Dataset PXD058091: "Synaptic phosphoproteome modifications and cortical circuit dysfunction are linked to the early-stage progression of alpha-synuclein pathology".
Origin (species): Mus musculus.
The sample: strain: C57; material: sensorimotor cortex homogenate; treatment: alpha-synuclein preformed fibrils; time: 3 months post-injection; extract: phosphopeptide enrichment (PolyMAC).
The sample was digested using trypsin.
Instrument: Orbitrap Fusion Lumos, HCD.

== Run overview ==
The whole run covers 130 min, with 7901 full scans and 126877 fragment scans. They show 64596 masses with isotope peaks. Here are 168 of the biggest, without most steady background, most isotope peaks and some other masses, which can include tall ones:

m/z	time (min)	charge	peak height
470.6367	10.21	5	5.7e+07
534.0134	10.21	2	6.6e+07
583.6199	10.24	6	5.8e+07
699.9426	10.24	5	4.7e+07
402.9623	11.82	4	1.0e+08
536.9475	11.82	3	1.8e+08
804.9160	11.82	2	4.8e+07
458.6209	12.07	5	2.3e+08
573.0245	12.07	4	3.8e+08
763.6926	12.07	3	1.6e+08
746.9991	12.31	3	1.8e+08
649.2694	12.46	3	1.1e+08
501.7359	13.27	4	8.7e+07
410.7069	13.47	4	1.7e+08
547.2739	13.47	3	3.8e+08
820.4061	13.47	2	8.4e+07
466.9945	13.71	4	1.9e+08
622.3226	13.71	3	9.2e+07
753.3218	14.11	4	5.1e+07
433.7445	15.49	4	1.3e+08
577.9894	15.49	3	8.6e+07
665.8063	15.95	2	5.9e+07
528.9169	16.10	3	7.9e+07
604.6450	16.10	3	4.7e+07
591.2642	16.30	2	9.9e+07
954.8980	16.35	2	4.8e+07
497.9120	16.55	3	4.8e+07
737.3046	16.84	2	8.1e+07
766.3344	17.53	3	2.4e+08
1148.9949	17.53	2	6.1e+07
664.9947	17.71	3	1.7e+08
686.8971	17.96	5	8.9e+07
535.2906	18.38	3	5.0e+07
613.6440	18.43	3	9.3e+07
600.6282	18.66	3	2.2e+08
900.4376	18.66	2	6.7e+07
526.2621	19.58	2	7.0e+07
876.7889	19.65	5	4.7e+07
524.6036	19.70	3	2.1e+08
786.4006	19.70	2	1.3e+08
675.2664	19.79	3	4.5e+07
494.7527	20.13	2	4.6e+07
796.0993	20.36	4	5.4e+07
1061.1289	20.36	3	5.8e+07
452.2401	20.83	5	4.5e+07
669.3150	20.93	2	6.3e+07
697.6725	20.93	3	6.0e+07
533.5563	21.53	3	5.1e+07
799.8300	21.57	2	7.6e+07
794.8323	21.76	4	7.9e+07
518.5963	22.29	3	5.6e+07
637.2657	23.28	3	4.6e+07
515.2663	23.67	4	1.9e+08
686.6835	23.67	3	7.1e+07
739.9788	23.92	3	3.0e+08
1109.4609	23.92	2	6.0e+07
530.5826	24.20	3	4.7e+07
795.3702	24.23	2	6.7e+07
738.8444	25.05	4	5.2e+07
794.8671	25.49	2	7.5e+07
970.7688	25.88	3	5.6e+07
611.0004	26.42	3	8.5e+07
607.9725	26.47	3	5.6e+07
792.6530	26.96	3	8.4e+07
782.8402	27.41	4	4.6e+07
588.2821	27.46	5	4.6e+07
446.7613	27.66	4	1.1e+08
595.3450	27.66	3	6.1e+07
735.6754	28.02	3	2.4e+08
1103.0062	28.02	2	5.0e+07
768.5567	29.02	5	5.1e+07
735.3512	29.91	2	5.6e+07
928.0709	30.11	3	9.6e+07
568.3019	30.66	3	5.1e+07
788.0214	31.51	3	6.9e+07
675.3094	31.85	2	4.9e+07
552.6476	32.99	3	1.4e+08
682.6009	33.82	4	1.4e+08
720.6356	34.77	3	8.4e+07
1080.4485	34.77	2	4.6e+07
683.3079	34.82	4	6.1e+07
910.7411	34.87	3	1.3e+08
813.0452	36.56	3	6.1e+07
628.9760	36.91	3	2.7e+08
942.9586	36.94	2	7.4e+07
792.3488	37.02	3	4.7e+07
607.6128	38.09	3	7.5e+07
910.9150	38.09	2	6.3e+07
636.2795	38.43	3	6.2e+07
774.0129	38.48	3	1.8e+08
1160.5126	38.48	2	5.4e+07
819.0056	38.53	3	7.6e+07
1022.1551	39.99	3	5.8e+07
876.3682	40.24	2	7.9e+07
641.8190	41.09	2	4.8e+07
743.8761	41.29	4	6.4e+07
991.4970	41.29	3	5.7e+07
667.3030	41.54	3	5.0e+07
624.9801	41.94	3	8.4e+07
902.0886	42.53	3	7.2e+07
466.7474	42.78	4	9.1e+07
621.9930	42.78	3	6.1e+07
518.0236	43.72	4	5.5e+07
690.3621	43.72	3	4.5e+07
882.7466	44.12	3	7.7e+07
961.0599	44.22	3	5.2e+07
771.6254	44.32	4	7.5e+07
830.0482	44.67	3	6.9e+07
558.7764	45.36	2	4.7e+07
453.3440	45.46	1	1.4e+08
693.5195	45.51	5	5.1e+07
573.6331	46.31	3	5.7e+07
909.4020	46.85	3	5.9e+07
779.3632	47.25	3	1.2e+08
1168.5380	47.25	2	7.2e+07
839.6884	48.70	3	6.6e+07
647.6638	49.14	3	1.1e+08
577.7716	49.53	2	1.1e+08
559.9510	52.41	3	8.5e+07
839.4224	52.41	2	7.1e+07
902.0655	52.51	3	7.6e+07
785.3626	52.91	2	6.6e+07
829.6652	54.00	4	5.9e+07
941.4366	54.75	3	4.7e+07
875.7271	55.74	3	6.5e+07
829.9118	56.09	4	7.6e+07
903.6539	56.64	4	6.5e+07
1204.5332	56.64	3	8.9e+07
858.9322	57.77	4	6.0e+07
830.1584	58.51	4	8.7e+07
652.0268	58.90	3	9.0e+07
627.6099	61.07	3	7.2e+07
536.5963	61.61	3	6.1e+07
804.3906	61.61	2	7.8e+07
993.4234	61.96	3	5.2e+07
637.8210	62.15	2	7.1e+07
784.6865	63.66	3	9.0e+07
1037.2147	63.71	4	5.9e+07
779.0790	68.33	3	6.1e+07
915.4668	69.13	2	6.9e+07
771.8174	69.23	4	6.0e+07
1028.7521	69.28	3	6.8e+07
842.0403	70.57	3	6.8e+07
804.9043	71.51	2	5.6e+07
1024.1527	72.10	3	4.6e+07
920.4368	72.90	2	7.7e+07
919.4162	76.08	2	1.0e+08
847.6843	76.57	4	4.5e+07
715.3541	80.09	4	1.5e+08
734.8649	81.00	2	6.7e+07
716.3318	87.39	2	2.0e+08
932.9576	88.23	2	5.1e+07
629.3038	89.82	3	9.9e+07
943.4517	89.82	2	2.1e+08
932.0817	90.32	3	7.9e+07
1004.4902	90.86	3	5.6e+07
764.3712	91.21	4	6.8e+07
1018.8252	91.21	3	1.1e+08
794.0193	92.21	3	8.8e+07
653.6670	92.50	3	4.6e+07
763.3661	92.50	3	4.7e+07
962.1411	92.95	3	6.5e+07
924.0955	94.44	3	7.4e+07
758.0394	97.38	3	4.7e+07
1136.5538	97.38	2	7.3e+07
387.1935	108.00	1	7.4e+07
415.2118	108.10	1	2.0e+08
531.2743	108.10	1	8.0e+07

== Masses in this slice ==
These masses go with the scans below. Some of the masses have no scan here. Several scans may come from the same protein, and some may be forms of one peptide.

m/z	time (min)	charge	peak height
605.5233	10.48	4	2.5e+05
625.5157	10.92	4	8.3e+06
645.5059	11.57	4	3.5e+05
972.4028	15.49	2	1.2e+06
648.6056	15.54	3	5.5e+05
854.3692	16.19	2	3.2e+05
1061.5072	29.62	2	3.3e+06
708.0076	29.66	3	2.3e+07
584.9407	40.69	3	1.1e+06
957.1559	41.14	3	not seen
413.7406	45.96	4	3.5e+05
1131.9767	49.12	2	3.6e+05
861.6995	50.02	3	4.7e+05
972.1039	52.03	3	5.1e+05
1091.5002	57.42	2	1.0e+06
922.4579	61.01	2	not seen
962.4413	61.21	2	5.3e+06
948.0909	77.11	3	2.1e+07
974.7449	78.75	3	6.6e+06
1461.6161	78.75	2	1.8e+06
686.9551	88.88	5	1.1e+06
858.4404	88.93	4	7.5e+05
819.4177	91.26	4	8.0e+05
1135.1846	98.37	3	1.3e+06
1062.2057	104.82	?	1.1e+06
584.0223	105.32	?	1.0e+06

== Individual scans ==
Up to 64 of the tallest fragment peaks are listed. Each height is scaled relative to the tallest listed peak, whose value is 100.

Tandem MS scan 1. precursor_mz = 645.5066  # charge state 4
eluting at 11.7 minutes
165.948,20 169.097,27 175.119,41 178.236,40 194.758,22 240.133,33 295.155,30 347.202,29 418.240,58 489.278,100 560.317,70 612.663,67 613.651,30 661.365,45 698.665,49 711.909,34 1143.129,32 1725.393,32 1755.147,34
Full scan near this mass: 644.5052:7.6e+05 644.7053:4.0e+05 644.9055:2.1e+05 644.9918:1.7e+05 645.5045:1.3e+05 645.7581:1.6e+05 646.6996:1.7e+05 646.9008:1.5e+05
Putative IDs: {"HS[Phospho]DSGSDSKHDATAS[Phospho]SSTTAAATAR": "5%", "HS[Phospho]DSGSDSKHDATASSS[Phospho]TTAAATAR": "5%", "HS[Phospho]DSGSDS[Phospho]KHDATASSSTTAAATAR": "5%", "HS[Phospho]DSGSDSKHDATASS[Phospho]STTAAATAR": "5%"}
Protein: Protein bassoon (Bsn, O88737), if the peptide is right
What each peak is, assuming the first:
- y1, 175.119
- y3, 347.202
- y4, 418.240
- y5, 489.278
- y6, 560.317
- y7, 661.365

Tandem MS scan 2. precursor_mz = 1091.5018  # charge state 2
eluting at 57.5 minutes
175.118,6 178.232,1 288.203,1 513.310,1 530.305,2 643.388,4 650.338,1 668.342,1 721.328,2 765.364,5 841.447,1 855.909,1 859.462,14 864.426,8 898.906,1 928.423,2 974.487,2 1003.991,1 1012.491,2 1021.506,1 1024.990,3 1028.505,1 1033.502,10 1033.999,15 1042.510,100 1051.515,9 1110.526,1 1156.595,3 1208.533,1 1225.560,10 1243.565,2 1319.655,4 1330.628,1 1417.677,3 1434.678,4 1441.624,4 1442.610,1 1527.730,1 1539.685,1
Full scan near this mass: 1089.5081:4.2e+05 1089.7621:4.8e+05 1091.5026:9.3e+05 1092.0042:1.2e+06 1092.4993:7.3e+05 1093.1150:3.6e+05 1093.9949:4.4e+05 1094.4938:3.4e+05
Putative IDs: {"GLGEHRDYLS[Phospho]DSELNQLR": "98%"}
Protein: Protein bassoon (Bsn, O88737)
What each peak is:
- y1, 175.118
- y2, 288.203
- y4, 530.305
- y5, 643.388
- y7, 859.462
- y8, 974.487
- b6, 650.338
- b7, 765.364
- b8, 928.423
- y7-H2O, 841.447
- y10-H3PO4, 1156.595
- y11-H3PO4, 1319.655
- y12-H3PO4, 1434.678
- y14-H3PO4++, 864.426
- b10-H3PO4, 1110.526
- b11-H3PO4, 1225.560
- b13-H3PO4, 1441.624
- b13-H3PO4++, 721.328
- b16-H3PO4++, 898.906
- precursor-H3PO4++, 1042.510

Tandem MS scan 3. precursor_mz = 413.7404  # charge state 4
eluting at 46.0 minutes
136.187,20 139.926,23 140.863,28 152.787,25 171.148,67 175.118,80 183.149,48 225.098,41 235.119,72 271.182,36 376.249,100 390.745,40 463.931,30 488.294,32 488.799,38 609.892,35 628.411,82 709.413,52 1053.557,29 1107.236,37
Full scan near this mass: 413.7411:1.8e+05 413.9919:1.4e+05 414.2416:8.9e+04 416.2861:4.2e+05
Putative IDs: {"HPTDLLSHPLPLRR": "90%"}
Protein: Protein bassoon (Bsn, O88737)
What each peak is:
- y1, 175.118
- y4++, 271.182
- y6++, 376.249
- y8++, 488.294
- y12++, 709.413
- b2, 235.119
- internal-SH, 225.098
- y8++ iso1, 488.799

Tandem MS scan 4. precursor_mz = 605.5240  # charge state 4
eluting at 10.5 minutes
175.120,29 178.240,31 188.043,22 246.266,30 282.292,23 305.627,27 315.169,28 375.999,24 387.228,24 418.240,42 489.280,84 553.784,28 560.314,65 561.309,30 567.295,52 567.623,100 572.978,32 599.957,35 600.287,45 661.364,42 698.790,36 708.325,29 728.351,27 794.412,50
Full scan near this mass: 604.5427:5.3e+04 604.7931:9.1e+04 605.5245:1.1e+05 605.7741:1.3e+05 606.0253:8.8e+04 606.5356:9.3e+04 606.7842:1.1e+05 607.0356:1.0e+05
Putative IDs: {"HSDSGSDSKHDATASSSTTAAATAR": "90%"}
Protein: Protein bassoon (Bsn, O88737)
What each peak is:
- y1, 175.120
- y4, 418.240
- y5, 489.280
- y6, 560.314
- y7, 661.364
- b14++, 698.790
- internal-TAAA, 315.169

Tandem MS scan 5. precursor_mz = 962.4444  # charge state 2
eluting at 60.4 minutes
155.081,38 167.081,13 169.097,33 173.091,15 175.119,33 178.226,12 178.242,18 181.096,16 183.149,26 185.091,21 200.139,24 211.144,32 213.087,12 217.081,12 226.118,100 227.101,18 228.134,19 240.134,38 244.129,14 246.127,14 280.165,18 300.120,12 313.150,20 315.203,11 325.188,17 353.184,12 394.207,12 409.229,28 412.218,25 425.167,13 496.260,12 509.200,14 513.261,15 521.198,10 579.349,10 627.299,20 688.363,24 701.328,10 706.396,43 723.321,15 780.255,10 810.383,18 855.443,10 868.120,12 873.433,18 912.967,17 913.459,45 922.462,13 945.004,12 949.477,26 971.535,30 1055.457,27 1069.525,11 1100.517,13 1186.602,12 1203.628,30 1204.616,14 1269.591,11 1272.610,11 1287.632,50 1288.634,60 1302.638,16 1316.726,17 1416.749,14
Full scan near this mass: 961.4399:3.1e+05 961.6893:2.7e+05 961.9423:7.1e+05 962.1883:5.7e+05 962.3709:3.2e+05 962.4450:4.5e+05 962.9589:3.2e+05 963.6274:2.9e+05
Putative IDs: {"SPQVLYS[Phospho]PVS[Phospho]PLSPHR": "95%"}
Protein: Protein bassoon (Bsn, O88737)
What each peak is:
- y1, 175.119
- y3, 409.229
- y4, 496.260
- y6, 706.396
- y9, 1069.525
- b2, 185.091
- b3, 313.150
- b4, 412.218
- b6, 688.363
- y9-H3PO4, 971.535
- b2-H2O, 167.081
- b4-H2O, 394.207
- precursor-H3PO4++, 913.459
- internal-PQV, 325.188

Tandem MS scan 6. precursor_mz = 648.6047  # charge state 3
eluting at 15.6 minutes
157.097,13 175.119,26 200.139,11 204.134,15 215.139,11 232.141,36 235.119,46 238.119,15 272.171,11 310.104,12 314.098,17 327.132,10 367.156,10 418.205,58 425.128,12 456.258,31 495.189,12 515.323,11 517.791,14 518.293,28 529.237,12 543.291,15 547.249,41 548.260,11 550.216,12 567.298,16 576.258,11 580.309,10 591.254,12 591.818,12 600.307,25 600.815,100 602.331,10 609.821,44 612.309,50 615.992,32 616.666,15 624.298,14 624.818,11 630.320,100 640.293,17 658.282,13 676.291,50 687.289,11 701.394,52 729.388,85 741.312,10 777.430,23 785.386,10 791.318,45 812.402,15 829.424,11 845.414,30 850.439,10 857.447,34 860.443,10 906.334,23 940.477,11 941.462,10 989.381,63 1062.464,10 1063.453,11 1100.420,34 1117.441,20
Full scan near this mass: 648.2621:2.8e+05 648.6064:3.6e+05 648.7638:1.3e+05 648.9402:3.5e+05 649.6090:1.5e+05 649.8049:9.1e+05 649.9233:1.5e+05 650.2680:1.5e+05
Putative IDs: {"RIADSSVQT[Phospho]DDEEGEGR": "99%"}
Protein: Protein bassoon (Bsn, O88737)
What each peak is:
- y1, 175.119
- y2, 232.141
- y4, 418.205
- y5, 547.249
- y6, 676.291
- y7, 791.318
- b4, 456.258
- b5, 543.291
- b6, 630.320
- b7, 729.388
- b8, 857.447
- y5-H2O, 529.237
- y6-H2O, 658.282
- y9-H3PO4, 989.381
- y10-H3PO4, 1117.441
- b6-H2O, 612.309
- b9-H3PO4, 940.477
- a6, 602.331
- a7, 701.394

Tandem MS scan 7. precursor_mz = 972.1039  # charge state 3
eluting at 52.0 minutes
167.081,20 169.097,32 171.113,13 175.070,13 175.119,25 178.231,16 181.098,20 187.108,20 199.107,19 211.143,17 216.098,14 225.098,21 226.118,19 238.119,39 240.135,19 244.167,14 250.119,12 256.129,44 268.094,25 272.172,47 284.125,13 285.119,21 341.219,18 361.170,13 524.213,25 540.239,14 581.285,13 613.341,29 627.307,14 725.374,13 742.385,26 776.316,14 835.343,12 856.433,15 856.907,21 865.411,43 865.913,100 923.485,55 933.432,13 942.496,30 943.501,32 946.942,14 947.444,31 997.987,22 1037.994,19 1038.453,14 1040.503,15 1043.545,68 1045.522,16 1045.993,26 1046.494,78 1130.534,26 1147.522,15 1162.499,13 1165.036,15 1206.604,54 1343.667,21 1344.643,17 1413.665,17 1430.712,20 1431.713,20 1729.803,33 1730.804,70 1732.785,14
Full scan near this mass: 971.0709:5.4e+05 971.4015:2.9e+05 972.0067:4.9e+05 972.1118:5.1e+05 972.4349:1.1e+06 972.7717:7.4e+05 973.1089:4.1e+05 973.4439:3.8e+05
Putative IDs: {"SSVSQS[Phospho]PAPTYPSDSHYTSLEQNVPR": "95%"}
Protein: Protein bassoon (Bsn, O88737)
What each peak is:
- y1, 175.119
- y2, 272.172
- y5, 613.341
- y6, 742.385
- y8, 942.496
- y9, 1043.545
- y10, 1206.604
- y11, 1343.667
- y12, 1430.712
- y15, 1729.803
- y15++, 865.411
- y16++, 946.942
- y18++, 1045.993
- b2, 175.070
- b4, 361.170
- y12-NH3, 1413.665
- y15-NH3++, 856.907
- b3-H2O, 256.129
- y8 iso1, 943.501
- y16++ iso1, 947.444
- y12 iso1, 1431.713

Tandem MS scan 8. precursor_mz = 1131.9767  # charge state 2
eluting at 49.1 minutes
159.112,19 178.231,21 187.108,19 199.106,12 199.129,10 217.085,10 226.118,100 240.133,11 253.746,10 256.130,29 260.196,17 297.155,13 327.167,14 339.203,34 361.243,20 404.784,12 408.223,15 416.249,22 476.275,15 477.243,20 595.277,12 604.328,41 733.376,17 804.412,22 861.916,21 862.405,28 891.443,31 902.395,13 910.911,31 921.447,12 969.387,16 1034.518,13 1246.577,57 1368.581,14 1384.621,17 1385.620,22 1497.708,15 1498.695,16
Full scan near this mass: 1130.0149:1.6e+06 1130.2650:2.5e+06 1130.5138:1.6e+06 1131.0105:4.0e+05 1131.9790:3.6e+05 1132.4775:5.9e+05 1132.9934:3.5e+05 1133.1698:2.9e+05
Putative IDs: {"SVSAPQIS[Phospho]S[Phospho]PEESAEGADTIK": "40%", "SVS[Phospho]APQISS[Phospho]PEESAEGADTIK": "40%", "SVS[Phospho]APQIS[Phospho]SPEESAEGADTIK": "15%"}
Protein: Protein FAM135B (Fam135b, Q9DAI6)
What each peak is, assuming the first:
- y2, 260.196
- y3, 361.243
- y4, 476.275
- y6, 604.328
- y7, 733.376
- y8, 804.412
- y9, 891.443
- y12, 1246.577
- b2, 187.108
- y17-H3PO4++, 910.911
- b3-H2O, 256.130
- b4-H2O, 327.167
- a2, 159.112
- internal-PQ, 226.118
- internal-APQ, 297.155
- internal-PQI, 339.203

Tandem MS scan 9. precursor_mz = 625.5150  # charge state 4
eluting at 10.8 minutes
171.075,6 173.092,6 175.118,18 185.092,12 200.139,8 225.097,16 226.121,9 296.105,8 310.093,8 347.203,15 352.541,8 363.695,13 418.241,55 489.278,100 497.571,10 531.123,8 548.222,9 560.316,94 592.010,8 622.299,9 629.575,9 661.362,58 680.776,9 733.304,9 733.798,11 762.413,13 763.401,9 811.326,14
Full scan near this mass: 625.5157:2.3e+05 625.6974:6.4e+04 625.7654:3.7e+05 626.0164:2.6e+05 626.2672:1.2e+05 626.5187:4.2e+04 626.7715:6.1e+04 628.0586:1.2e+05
Putative IDs: {"HSDS[Phospho]GSDSKHDATASSSTTAAATAR": "15%", "HSDSGS[Phospho]DSKHDATASSSTTAAATAR": "15%", "HSDSGSDS[Phospho]KHDATASSSTTAAATAR": "15%", "HSDSGSDSKHDATAS[Phospho]SSTTAAATAR": "10%"}
Protein: Protein bassoon (Bsn, O88737), if the peptide is right
What each peak is, assuming the first:
- y1, 175.118
- y3, 347.203
- y4, 418.241
- y5, 489.278
- y6, 560.316
- y7, 661.362
- y8, 762.413
- b2, 225.097
- b15-H3PO4++, 733.304
- internal-AT, 173.092

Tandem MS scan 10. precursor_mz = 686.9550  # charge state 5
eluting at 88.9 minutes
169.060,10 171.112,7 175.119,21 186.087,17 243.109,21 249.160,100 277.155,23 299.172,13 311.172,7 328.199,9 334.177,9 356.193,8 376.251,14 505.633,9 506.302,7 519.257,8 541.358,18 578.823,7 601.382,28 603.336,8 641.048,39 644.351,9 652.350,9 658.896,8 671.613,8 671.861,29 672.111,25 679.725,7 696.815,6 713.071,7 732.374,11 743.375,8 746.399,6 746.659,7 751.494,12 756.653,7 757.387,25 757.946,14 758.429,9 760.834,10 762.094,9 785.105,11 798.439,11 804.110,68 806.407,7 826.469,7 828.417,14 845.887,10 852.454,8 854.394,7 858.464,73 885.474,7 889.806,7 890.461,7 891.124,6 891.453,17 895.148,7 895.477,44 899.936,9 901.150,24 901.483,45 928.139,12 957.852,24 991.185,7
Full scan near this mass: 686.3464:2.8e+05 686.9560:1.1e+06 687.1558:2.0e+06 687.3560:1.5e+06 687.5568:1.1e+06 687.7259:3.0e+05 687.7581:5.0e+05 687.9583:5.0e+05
Putative IDs: {"YLGQGLQYGS[Phospho]FTDLRHPTDLLSHPLPLRR": "55%", "YLGQGLQYGSFT[Phospho]DLRHPTDLLSHPLPLRR": "30%", "YLGQGLQY[Phospho]GSFTDLRHPTDLLSHPLPLRR": "15%"}
Protein: Protein bassoon (Bsn, O88737)
What each peak is, assuming the first:
- y1, 175.119
- y4, 541.358
- y6, 751.494
- y6++, 376.251
- y10++, 601.382
- y11++, 658.896
- y13++, 757.946
- y13+++, 505.633
- y14++, 826.469
- y16+++, 641.048
- y18+++, 713.071
- y19+++, 762.094
- y22+++, 891.124
- b2, 277.155
- b3, 334.177
- b5, 519.257
- b7-NH3, 743.375
- a2, 249.160
- internal-GQG, 243.109
- internal-LGQ, 299.172
- internal-LGQG, 356.193
- y22+++ iso1, 891.453

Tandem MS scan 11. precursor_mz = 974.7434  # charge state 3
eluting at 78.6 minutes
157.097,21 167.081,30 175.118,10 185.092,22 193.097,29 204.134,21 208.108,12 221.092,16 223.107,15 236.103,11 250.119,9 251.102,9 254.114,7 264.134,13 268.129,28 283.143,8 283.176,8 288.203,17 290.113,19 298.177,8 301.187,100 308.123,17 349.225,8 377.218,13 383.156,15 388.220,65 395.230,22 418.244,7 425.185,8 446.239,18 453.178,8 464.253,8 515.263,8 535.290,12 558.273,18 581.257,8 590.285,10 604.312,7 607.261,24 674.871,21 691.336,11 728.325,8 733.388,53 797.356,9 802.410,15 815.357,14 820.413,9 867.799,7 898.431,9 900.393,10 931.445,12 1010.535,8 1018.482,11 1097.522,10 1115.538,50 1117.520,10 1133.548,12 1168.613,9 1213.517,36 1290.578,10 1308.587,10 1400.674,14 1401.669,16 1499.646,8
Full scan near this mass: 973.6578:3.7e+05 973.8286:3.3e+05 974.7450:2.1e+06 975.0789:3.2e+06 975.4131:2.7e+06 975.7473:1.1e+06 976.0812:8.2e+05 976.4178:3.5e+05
Putative IDs: {"GYSYFTGSSPPLS[Phospho]PSTPSES[Phospho]PTFSPGK": "35%", "GYSYFTGSS[Phospho]PPLSPSTPSES[Phospho]PTFSPGK": "35%", "GYSYFTGS[Phospho]SPPLSPSTPSES[Phospho]PTFSPGK": "10%", "GYSYFT[Phospho]GSSPPLSPSTPSES[Phospho]PTFSPGK": "5%"}
Protein: Protein bassoon (Bsn, O88737)
What each peak is, assuming the first:
- y2, 204.134
- y3, 301.187
- y4, 388.220
- y5, 535.290
- y7, 733.388
- y8, 900.393
- y11, 1213.517
- y11++, 607.261
- b2, 221.092
- b3, 308.123
- y3-H2O, 283.176
- y8-H3PO4, 802.410
- y9-H3PO4, 931.445
- y10-H3PO4, 1018.482
- y11-H3PO4, 1115.538
- y11-H3PO4++, 558.273
- y14-H3PO4, 1400.674
- b3-H2O, 290.113
- b4-H2O, 453.178
- a2, 193.097
- internal-SP-CO, 157.097
- internal-SP-H2O, 167.081
- internal-SP, 185.092
- internal-YS-CO, 223.107
- internal-YS, 251.102
- internal-SPPL, 395.230
- y14-H3PO4 iso1, 1401.669

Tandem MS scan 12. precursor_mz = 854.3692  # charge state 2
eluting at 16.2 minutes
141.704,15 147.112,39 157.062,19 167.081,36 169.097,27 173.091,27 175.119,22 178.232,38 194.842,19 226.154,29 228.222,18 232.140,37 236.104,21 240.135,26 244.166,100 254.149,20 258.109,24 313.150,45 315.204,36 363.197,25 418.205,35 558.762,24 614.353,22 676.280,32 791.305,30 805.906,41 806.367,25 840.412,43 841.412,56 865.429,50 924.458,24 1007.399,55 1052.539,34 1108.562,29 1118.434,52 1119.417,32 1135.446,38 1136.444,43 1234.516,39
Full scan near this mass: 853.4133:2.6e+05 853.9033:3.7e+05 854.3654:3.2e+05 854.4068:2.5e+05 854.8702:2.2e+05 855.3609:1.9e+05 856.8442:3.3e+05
Relative to scan 6, this peptide measures about 236.07 Da lighter. The peaks in common include scan 6's y1, y2, y4, y6 and y7.
Putative IDs: {"IADSSVQTDDEEGEGR": "99%"}
Protein: Protein bassoon (Bsn, O88737)
What each peak is:
- y1, 175.119
- y2, 232.140
- y4, 418.205
- y6, 676.280
- y7, 791.305
- y9, 1007.399
- y10, 1135.446
- y11, 1234.516
- y10-NH3, 1118.434
- y10 iso1, 1136.444

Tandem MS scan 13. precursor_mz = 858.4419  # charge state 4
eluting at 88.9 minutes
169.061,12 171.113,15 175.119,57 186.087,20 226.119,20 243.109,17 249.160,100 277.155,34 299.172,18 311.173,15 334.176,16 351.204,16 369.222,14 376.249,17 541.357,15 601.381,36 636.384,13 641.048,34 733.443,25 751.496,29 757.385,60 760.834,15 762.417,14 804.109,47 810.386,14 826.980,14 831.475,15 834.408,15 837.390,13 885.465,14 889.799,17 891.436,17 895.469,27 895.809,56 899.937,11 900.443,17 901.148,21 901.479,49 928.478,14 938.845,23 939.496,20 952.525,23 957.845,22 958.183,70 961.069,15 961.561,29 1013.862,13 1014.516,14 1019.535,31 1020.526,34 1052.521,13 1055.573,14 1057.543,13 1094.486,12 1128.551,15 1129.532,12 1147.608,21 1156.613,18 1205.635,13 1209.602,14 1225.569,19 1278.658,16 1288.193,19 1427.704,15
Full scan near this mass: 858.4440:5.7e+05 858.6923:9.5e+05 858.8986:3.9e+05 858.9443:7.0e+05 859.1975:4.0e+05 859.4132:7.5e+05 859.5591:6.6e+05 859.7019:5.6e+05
Putative IDs: {"YLGQGLQYGS[Phospho]FTDLRHPTDLLSHPLPLRR": "45%", "YLGQGLQY[Phospho]GSFTDLRHPTDLLSHPLPLRR": "25%", "YLGQGLQYGSFT[Phospho]DLRHPTDLLSHPLPLRR": "15%"}
Protein: Protein bassoon (Bsn, O88737)
What each peak is, assuming the first:
- y1, 175.119
- y4, 541.357
- y6, 751.496
- y6++, 376.249
- y10++, 601.381
- y16++, 961.069
- y16+++, 641.048
- b2, 277.155
- b3, 334.176
- a2, 249.160
- internal-GQG, 243.109
- internal-LGQ, 299.172

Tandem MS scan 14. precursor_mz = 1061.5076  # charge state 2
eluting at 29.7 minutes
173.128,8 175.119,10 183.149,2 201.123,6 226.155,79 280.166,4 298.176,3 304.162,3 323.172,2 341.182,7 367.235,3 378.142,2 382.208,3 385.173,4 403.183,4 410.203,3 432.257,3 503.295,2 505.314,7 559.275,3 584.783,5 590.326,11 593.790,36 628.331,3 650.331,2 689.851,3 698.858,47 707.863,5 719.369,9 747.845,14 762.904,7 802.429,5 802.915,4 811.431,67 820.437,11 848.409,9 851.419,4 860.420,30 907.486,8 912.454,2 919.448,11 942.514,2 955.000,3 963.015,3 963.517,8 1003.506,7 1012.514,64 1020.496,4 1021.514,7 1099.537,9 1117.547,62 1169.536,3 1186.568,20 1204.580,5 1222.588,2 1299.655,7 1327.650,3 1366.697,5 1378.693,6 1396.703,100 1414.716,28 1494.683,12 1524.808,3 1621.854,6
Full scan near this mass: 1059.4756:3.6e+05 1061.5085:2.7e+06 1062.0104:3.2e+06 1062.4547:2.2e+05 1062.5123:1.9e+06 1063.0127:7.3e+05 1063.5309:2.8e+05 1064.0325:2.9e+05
Putative IDs: {"SLSDPKPLS[Phospho]PTAEESAKER": "99%"}
Protein: Protein bassoon (Bsn, O88737)
What each peak is:
- y1, 175.119
- y2, 304.162
- y3, 432.257
- y4, 503.295
- y5, 590.326
- y6, 719.369
- y7, 848.409
- y8, 919.448
- y9, 1020.496
- y10, 1117.547
- y10++, 559.275
- y13, 1494.683
- y13++, 747.845
- y15++, 860.420
- b2, 201.123
- b4, 403.183
- b6, 628.331
- y10-H2O, 1099.537
- y11-H3PO4, 1186.568
- y11-H3PO4++, 593.790
- y12-H3PO4, 1299.655
- y12-H3PO4++, 650.331
- y13-H3PO4, 1396.703
- y13-H3PO4++, 698.858
- y14-H3PO4, 1524.808
- y14-H3PO4++, 762.904
- y15-H3PO4, 1621.854
- y15-H3PO4++, 811.431
- y15-H2O++, 851.419
- y17-H3PO4++, 912.454
- b4-H2O, 385.173
- b9-H3PO4, 907.486
- a2, 173.128
- precursor-H3PO4++, 1012.514
- internal-PK, 226.155
- internal-DPK, 341.182
- internal-PLS[Phospho], 378.142

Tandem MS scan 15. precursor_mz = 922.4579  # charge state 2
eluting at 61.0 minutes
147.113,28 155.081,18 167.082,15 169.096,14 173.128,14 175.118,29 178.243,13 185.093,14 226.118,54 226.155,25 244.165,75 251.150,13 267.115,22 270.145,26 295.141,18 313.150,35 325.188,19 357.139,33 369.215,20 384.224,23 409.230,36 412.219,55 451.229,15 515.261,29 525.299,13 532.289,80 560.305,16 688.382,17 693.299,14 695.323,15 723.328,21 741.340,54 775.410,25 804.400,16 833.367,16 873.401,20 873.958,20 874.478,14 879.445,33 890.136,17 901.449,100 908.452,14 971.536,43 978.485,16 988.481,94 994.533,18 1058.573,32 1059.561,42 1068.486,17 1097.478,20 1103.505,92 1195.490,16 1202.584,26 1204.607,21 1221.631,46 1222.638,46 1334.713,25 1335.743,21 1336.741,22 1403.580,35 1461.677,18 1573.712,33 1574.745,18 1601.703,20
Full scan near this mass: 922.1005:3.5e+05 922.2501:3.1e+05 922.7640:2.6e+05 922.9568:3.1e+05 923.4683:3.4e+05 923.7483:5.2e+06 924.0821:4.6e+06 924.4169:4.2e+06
Relative to scan 5, this peptide measures about 79.97 Da lighter. Recurring here: that scan's b2, b3, b4, y1 and y3.
Putative IDs: {"SPQVLYSPVSPLS[Phospho]PHR": "95%"}
Protein: Protein bassoon (Bsn, O88737)
What each peak is:
- y1, 175.118
- y3, 409.230
- y7, 873.401
- b2, 185.093
- b3, 313.150
- b4, 412.219
- b5, 525.299
- b7, 775.410
- b9, 971.536
- y6-H3PO4, 688.382
- y8-H3PO4, 874.478
- y10-H3PO4, 1058.573
- y11-H3PO4, 1221.631
- y12-H3PO4, 1334.713
- b2-H2O, 167.082
- b3-H2O, 295.141
- a4, 384.224
- internal-PQV, 325.188
- y11-H3PO4 iso1, 1222.638

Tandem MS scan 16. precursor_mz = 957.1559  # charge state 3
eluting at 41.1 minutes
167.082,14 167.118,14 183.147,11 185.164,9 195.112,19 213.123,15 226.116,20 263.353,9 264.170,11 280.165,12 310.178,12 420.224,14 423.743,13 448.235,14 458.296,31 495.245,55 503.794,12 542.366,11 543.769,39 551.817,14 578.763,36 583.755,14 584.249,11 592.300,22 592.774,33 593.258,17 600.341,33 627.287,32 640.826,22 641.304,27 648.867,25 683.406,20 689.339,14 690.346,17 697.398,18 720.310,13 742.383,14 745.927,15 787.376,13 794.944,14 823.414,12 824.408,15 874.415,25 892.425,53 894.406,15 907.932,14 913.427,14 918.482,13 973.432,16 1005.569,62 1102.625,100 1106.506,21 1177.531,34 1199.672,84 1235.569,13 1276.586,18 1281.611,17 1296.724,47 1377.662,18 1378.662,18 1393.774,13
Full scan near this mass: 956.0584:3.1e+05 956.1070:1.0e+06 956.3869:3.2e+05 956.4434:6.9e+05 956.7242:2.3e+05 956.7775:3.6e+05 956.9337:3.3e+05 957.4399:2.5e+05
Putative IDs: {"VISHDRDS[Phospho]PPPPPPPPPPPQPQPTLK selected as M+1": "95%"}
Protein: Protein virilizer homolog (Virma, A2AIV2)
What each peak is:
- y4, 458.296
- y6, 683.406
- y9, 1005.569
- y10, 1102.625
- y10++, 551.817
- y11, 1199.672
- y11++, 600.341
- y12, 1296.724
- y12++, 648.867
- y13, 1393.774
- y13++, 697.398
- y14++, 745.927
- b7, 823.414
- b8-H3PO4, 892.425
- b9-H3PO4++, 495.245
- b10-H3PO4++, 543.769
- b10-H2O++, 583.755
- b10-NH3++, 584.249
- b11-H3PO4++, 592.300
- b12-H3PO4++, 640.826
- b13-H3PO4++, 689.339
- a2, 185.164
- internal-PP-CO, 167.118
- internal-PP, 195.112
- internal-PQ, 226.116
- internal-PPPQ, 420.224

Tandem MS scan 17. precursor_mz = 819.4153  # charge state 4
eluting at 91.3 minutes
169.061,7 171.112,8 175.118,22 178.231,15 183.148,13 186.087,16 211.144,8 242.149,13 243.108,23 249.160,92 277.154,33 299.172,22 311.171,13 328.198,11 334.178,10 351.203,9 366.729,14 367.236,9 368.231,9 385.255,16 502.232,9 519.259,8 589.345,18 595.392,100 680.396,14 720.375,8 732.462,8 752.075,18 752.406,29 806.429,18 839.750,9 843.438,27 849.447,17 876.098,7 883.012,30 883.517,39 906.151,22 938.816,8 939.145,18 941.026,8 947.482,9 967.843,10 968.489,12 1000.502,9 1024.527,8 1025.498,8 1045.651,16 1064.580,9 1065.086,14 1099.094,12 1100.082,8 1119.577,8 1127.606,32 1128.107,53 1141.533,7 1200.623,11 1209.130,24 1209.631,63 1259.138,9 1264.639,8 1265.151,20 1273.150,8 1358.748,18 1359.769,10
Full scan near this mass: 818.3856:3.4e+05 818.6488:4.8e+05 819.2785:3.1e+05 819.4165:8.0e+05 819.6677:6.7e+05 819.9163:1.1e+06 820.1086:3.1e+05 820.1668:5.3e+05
Putative IDs: {"YLGQGLQYGS[Phospho]FTDLRHPTDLLSHPLPLR": "90%", "YLGQGLQYGSFT[Phospho]DLRHPTDLLSHPLPLR": "5%"}
Protein: Protein bassoon (Bsn, O88737)
What each peak is, assuming the first:
- y1, 175.118
- y3, 385.255
- y5, 595.392
- y6, 732.462
- y6++, 366.729
- y9, 1045.651
- y15++, 883.012
- y18++, 1064.580
- b2, 277.154
- b3, 334.178
- b5, 519.259
- y3-NH3, 368.231
- y19-H3PO4++, 1099.094
- y20-H3PO4++, 1127.606
- y21-H3PO4++, 1209.130
- y22-H3PO4++, 1273.150
- b5-NH3, 502.232
- a2, 249.160
- internal-GQG, 243.108
- internal-LGQ, 299.172
- y15++ iso1, 883.517
- y18++ iso1, 1065.086
- y20-H3PO4++ iso1, 1128.107
- y21-H3PO4++ iso1, 1209.631

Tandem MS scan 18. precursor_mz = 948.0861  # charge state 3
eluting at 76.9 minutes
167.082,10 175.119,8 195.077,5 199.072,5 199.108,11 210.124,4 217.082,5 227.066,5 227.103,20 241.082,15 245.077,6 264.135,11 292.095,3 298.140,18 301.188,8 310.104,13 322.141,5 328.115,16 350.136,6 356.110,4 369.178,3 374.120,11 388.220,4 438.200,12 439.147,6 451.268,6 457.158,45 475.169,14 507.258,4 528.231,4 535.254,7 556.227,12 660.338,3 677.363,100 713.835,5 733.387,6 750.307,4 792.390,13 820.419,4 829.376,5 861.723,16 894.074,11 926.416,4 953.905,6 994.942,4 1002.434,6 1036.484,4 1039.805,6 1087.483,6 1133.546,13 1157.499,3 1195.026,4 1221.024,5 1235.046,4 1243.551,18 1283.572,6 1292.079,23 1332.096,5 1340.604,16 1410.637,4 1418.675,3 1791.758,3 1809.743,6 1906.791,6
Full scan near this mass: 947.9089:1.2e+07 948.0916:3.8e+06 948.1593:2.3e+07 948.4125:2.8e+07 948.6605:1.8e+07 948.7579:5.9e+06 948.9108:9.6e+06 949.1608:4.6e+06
Putative IDs: {"GYSY[Phospho]FTGSSPPLSPSTPSESPTFSPGK": "25%", "GY[Phospho]SYFTGSSPPLSPSTPSESPTFSPGK": "20%", "GYSYFTGSSPPLS[Phospho]PSTPSESPTFSPGK": "15%", "GYSYFTGSS[Phospho]PPLSPSTPSESPTFSPGK": "10%"}
Protein: Protein bassoon (Bsn, O88737), if the peptide is right
What each peak is, assuming the first:
- y3, 301.188
- y4, 388.220
- y7, 733.387
- y8, 820.419
- y10, 1036.484
- y11, 1133.546
- y14, 1418.675

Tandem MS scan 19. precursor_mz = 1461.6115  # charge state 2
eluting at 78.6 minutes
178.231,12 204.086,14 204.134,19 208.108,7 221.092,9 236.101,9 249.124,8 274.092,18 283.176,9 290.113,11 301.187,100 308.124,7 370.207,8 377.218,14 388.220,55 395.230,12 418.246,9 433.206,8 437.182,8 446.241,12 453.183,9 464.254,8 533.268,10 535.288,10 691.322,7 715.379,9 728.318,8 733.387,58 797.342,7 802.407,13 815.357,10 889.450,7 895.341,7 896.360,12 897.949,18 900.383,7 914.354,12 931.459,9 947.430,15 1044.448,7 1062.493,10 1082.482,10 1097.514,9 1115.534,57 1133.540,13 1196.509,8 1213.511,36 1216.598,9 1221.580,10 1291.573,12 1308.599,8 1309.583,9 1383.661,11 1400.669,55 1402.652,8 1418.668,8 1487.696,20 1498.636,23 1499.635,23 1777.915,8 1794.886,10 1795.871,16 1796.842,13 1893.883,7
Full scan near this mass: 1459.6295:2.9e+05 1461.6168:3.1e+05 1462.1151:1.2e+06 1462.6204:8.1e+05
Putative IDs: {"GYSYFTGSS[Phospho]PPLSPSTPSES[Phospho]PTFSPGK": "60%", "GYSYFTGS[Phospho]SPPLSPSTPSES[Phospho]PTFSPGK": "20%", "GYSYFT[Phospho]GSSPPLSPSTPSES[Phospho]PTFSPGK": "10%"}
Protein: Protein bassoon (Bsn, O88737)
What each peak is, assuming the first:
- y2, 204.134
- y3, 301.187
- y4, 388.220
- y5, 535.288
- y7, 733.387
- y8, 900.383
- y11, 1213.511
- y14, 1498.636
- b2, 221.092
- b3, 308.124
- y3-H2O, 283.176
- y4-H2O, 370.207
- y7-H2O, 715.379
- y8-H3PO4, 802.407
- y9-H3PO4, 931.459
- y11-H3PO4, 1115.534
- y14-H3PO4, 1400.669
- y15-H3PO4, 1487.696
- y18-H3PO4, 1794.886
- y18-H3PO4++, 897.949
- b3-H2O, 290.113
- internal-FT, 249.124
- internal-PPLS, 395.230
- internal-PTFS, 433.206
- y14 iso1, 1499.635

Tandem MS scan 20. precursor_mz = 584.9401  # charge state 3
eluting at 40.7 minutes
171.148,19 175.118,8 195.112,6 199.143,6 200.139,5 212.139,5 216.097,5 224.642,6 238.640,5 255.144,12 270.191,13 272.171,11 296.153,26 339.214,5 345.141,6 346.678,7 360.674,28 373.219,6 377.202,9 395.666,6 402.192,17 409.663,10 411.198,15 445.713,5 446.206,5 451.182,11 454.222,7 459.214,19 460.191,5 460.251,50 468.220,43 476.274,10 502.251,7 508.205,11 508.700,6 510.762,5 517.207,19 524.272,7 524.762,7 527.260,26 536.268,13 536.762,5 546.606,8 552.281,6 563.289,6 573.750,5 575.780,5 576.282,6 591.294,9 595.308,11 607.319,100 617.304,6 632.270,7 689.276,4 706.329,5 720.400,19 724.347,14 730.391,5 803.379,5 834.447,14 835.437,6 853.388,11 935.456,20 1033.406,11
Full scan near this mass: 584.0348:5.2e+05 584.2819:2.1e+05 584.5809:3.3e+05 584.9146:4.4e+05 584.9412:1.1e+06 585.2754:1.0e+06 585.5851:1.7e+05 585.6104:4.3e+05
Putative IDs: {"RLS[Phospho]HDETNIFSTPR": "99%"}
Protein: Probable G-protein coupled receptor 162 (Gpr162, Q3UN16)
What each peak is:
- y1, 175.118
- y2, 272.171
- y3, 373.219
- y4, 460.251
- y5, 607.319
- y6, 720.400
- y7, 834.447
- b2, 270.191
- b5, 689.276
- b5++, 345.141
- b6++, 409.663
- b7++, 460.191
- b8, 1033.406
- b8++, 517.207
- b9++, 573.750
- y2-NH3, 255.144
- b3-H3PO4, 339.214
- b4-H3PO4, 476.274
- b4-H3PO4++, 238.640
- b5-H3PO4, 591.294
- b5-H3PO4++, 296.153
- b6-H3PO4++, 360.674
- b7-H3PO4++, 411.198
- b7-H2O++, 451.182
- b8-H3PO4++, 468.220
- b8-H2O++, 508.205
- b8-NH3++, 508.700
- b9-H3PO4++, 524.762
- precursor-H3PO4+++, 552.281
- internal-TN, 216.097

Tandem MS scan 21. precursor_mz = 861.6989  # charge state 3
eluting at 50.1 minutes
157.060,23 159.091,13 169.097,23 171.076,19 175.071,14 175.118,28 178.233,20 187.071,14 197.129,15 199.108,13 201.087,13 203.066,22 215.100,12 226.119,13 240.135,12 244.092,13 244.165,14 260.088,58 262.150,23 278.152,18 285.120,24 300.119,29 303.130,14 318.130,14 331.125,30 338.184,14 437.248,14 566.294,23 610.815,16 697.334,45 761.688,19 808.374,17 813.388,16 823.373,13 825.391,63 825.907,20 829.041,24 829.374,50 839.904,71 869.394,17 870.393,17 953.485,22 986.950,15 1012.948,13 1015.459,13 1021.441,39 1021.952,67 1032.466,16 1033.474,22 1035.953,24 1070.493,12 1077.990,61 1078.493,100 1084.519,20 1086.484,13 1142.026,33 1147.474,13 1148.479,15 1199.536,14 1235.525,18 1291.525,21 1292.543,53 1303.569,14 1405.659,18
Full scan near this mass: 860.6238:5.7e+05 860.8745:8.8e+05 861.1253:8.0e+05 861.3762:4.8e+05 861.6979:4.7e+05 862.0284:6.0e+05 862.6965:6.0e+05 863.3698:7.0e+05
Putative IDs: {"SNGALS[Phospho]SEEREEEMKQMEVYR selected as M+1": "90%", "SNGALSS[Phospho]EEREEEMKQMEVYR selected as M+1": "5%"}
Protein: Isoform 2 of ELKS/Rab6-interacting/CAST family member 1 (Erc1, Q99MI1-2) (or a close relative)
What each peak is, assuming the first:
- y1, 175.118
- y2, 338.184
- y3, 437.248
- y4, 566.294
- y5, 697.334
- y6, 825.391
- y7, 953.485
- y8, 1084.519
- y15++, 986.950
- y6-NH3, 808.374
- y13-NH3++, 870.393
- y16-H3PO4++, 1021.441
- y17-H3PO4++, 1077.990
- y19-H3PO4++, 1142.026
- y17-H3PO4++ iso1, 1078.493

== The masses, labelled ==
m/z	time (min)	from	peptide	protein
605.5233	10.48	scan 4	HSDSGSDSKHDATASSSTTAAATAR	Bsn
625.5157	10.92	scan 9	HSDS[Phospho]GSDSKHDATASSSTTAAATAR (only a guess)	Bsn, if the peptide is right
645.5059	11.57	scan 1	HS[Phospho]DSGSDSKHDATAS[Phospho]SSTTAAATAR (only a guess)	Bsn, if the peptide is right
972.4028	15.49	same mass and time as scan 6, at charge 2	RIADSSVQT[Phospho]DDEEGEGR	Bsn
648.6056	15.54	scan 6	RIADSSVQT[Phospho]DDEEGEGR	Bsn
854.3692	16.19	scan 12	IADSSVQTDDEEGEGR	Bsn
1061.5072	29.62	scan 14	SLSDPKPLS[Phospho]PTAEESAKER	Bsn
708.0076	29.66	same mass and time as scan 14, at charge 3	SLSDPKPLS[Phospho]PTAEESAKER	Bsn
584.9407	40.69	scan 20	RLS[Phospho]HDETNIFSTPR	Gpr162
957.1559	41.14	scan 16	VISHDRDS[Phospho]PPPPPPPPPPPQPQPTLK selected as M+1	Virma
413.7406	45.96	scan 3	HPTDLLSHPLPLRR	Bsn
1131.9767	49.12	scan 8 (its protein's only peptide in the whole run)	SVSAPQIS[Phospho]S[Phospho]PEESAEGADTIK (site uncertain)	Fam135b (rests on one peptide)
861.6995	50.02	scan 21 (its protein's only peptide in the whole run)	SNGALS[Phospho]SEEREEEMKQMEVYR selected as M+1 (site uncertain)	Erc1 (or a close relative) (rests on one peptide)
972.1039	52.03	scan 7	SSVSQS[Phospho]PAPTYPSDSHYTSLEQNVPR	Bsn
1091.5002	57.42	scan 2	GLGEHRDYLS[Phospho]DSELNQLR	Bsn
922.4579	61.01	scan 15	SPQVLYSPVSPLS[Phospho]PHR	Bsn
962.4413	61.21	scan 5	SPQVLYS[Phospho]PVS[Phospho]PLSPHR	Bsn
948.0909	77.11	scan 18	GYSY[Phospho]FTGSSPPLSPSTPSESPTFSPGK (only a guess)	Bsn, if the peptide is right
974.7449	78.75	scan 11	GYSYFTGSSPPLS[Phospho]PSTPSES[Phospho]PTFSPGK (site uncertain)	Bsn
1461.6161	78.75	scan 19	GYSYFTGSS[Phospho]PPLSPSTPSES[Phospho]PTFSPGK (site uncertain)	Bsn
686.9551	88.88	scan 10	YLGQGLQYGS[Phospho]FTDLRHPTDLLSHPLPLRR (site uncertain)	Bsn
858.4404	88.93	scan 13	YLGQGLQYGS[Phospho]FTDLRHPTDLLSHPLPLRR (site uncertain)	Bsn
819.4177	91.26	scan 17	YLGQGLQYGS[Phospho]FTDLRHPTDLLSHPLPLR (site uncertain)	Bsn
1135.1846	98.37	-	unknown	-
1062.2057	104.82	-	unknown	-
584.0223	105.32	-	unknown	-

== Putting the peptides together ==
- Scans 2, 3, 4, 5, 6, 7, 10, 11, 12, 13, 14, 15, 17 and 19: 11 peptides of Protein bassoon (Bsn, O88737). These scans cover residues 1474-1500, 2037-2065, 2587-2603, 2644-2668, 2799-2814, 2858-2876, 3013-3030 and 3213-3238 of its 3942 residues. Scans 1, 9 and 18 may belong here too.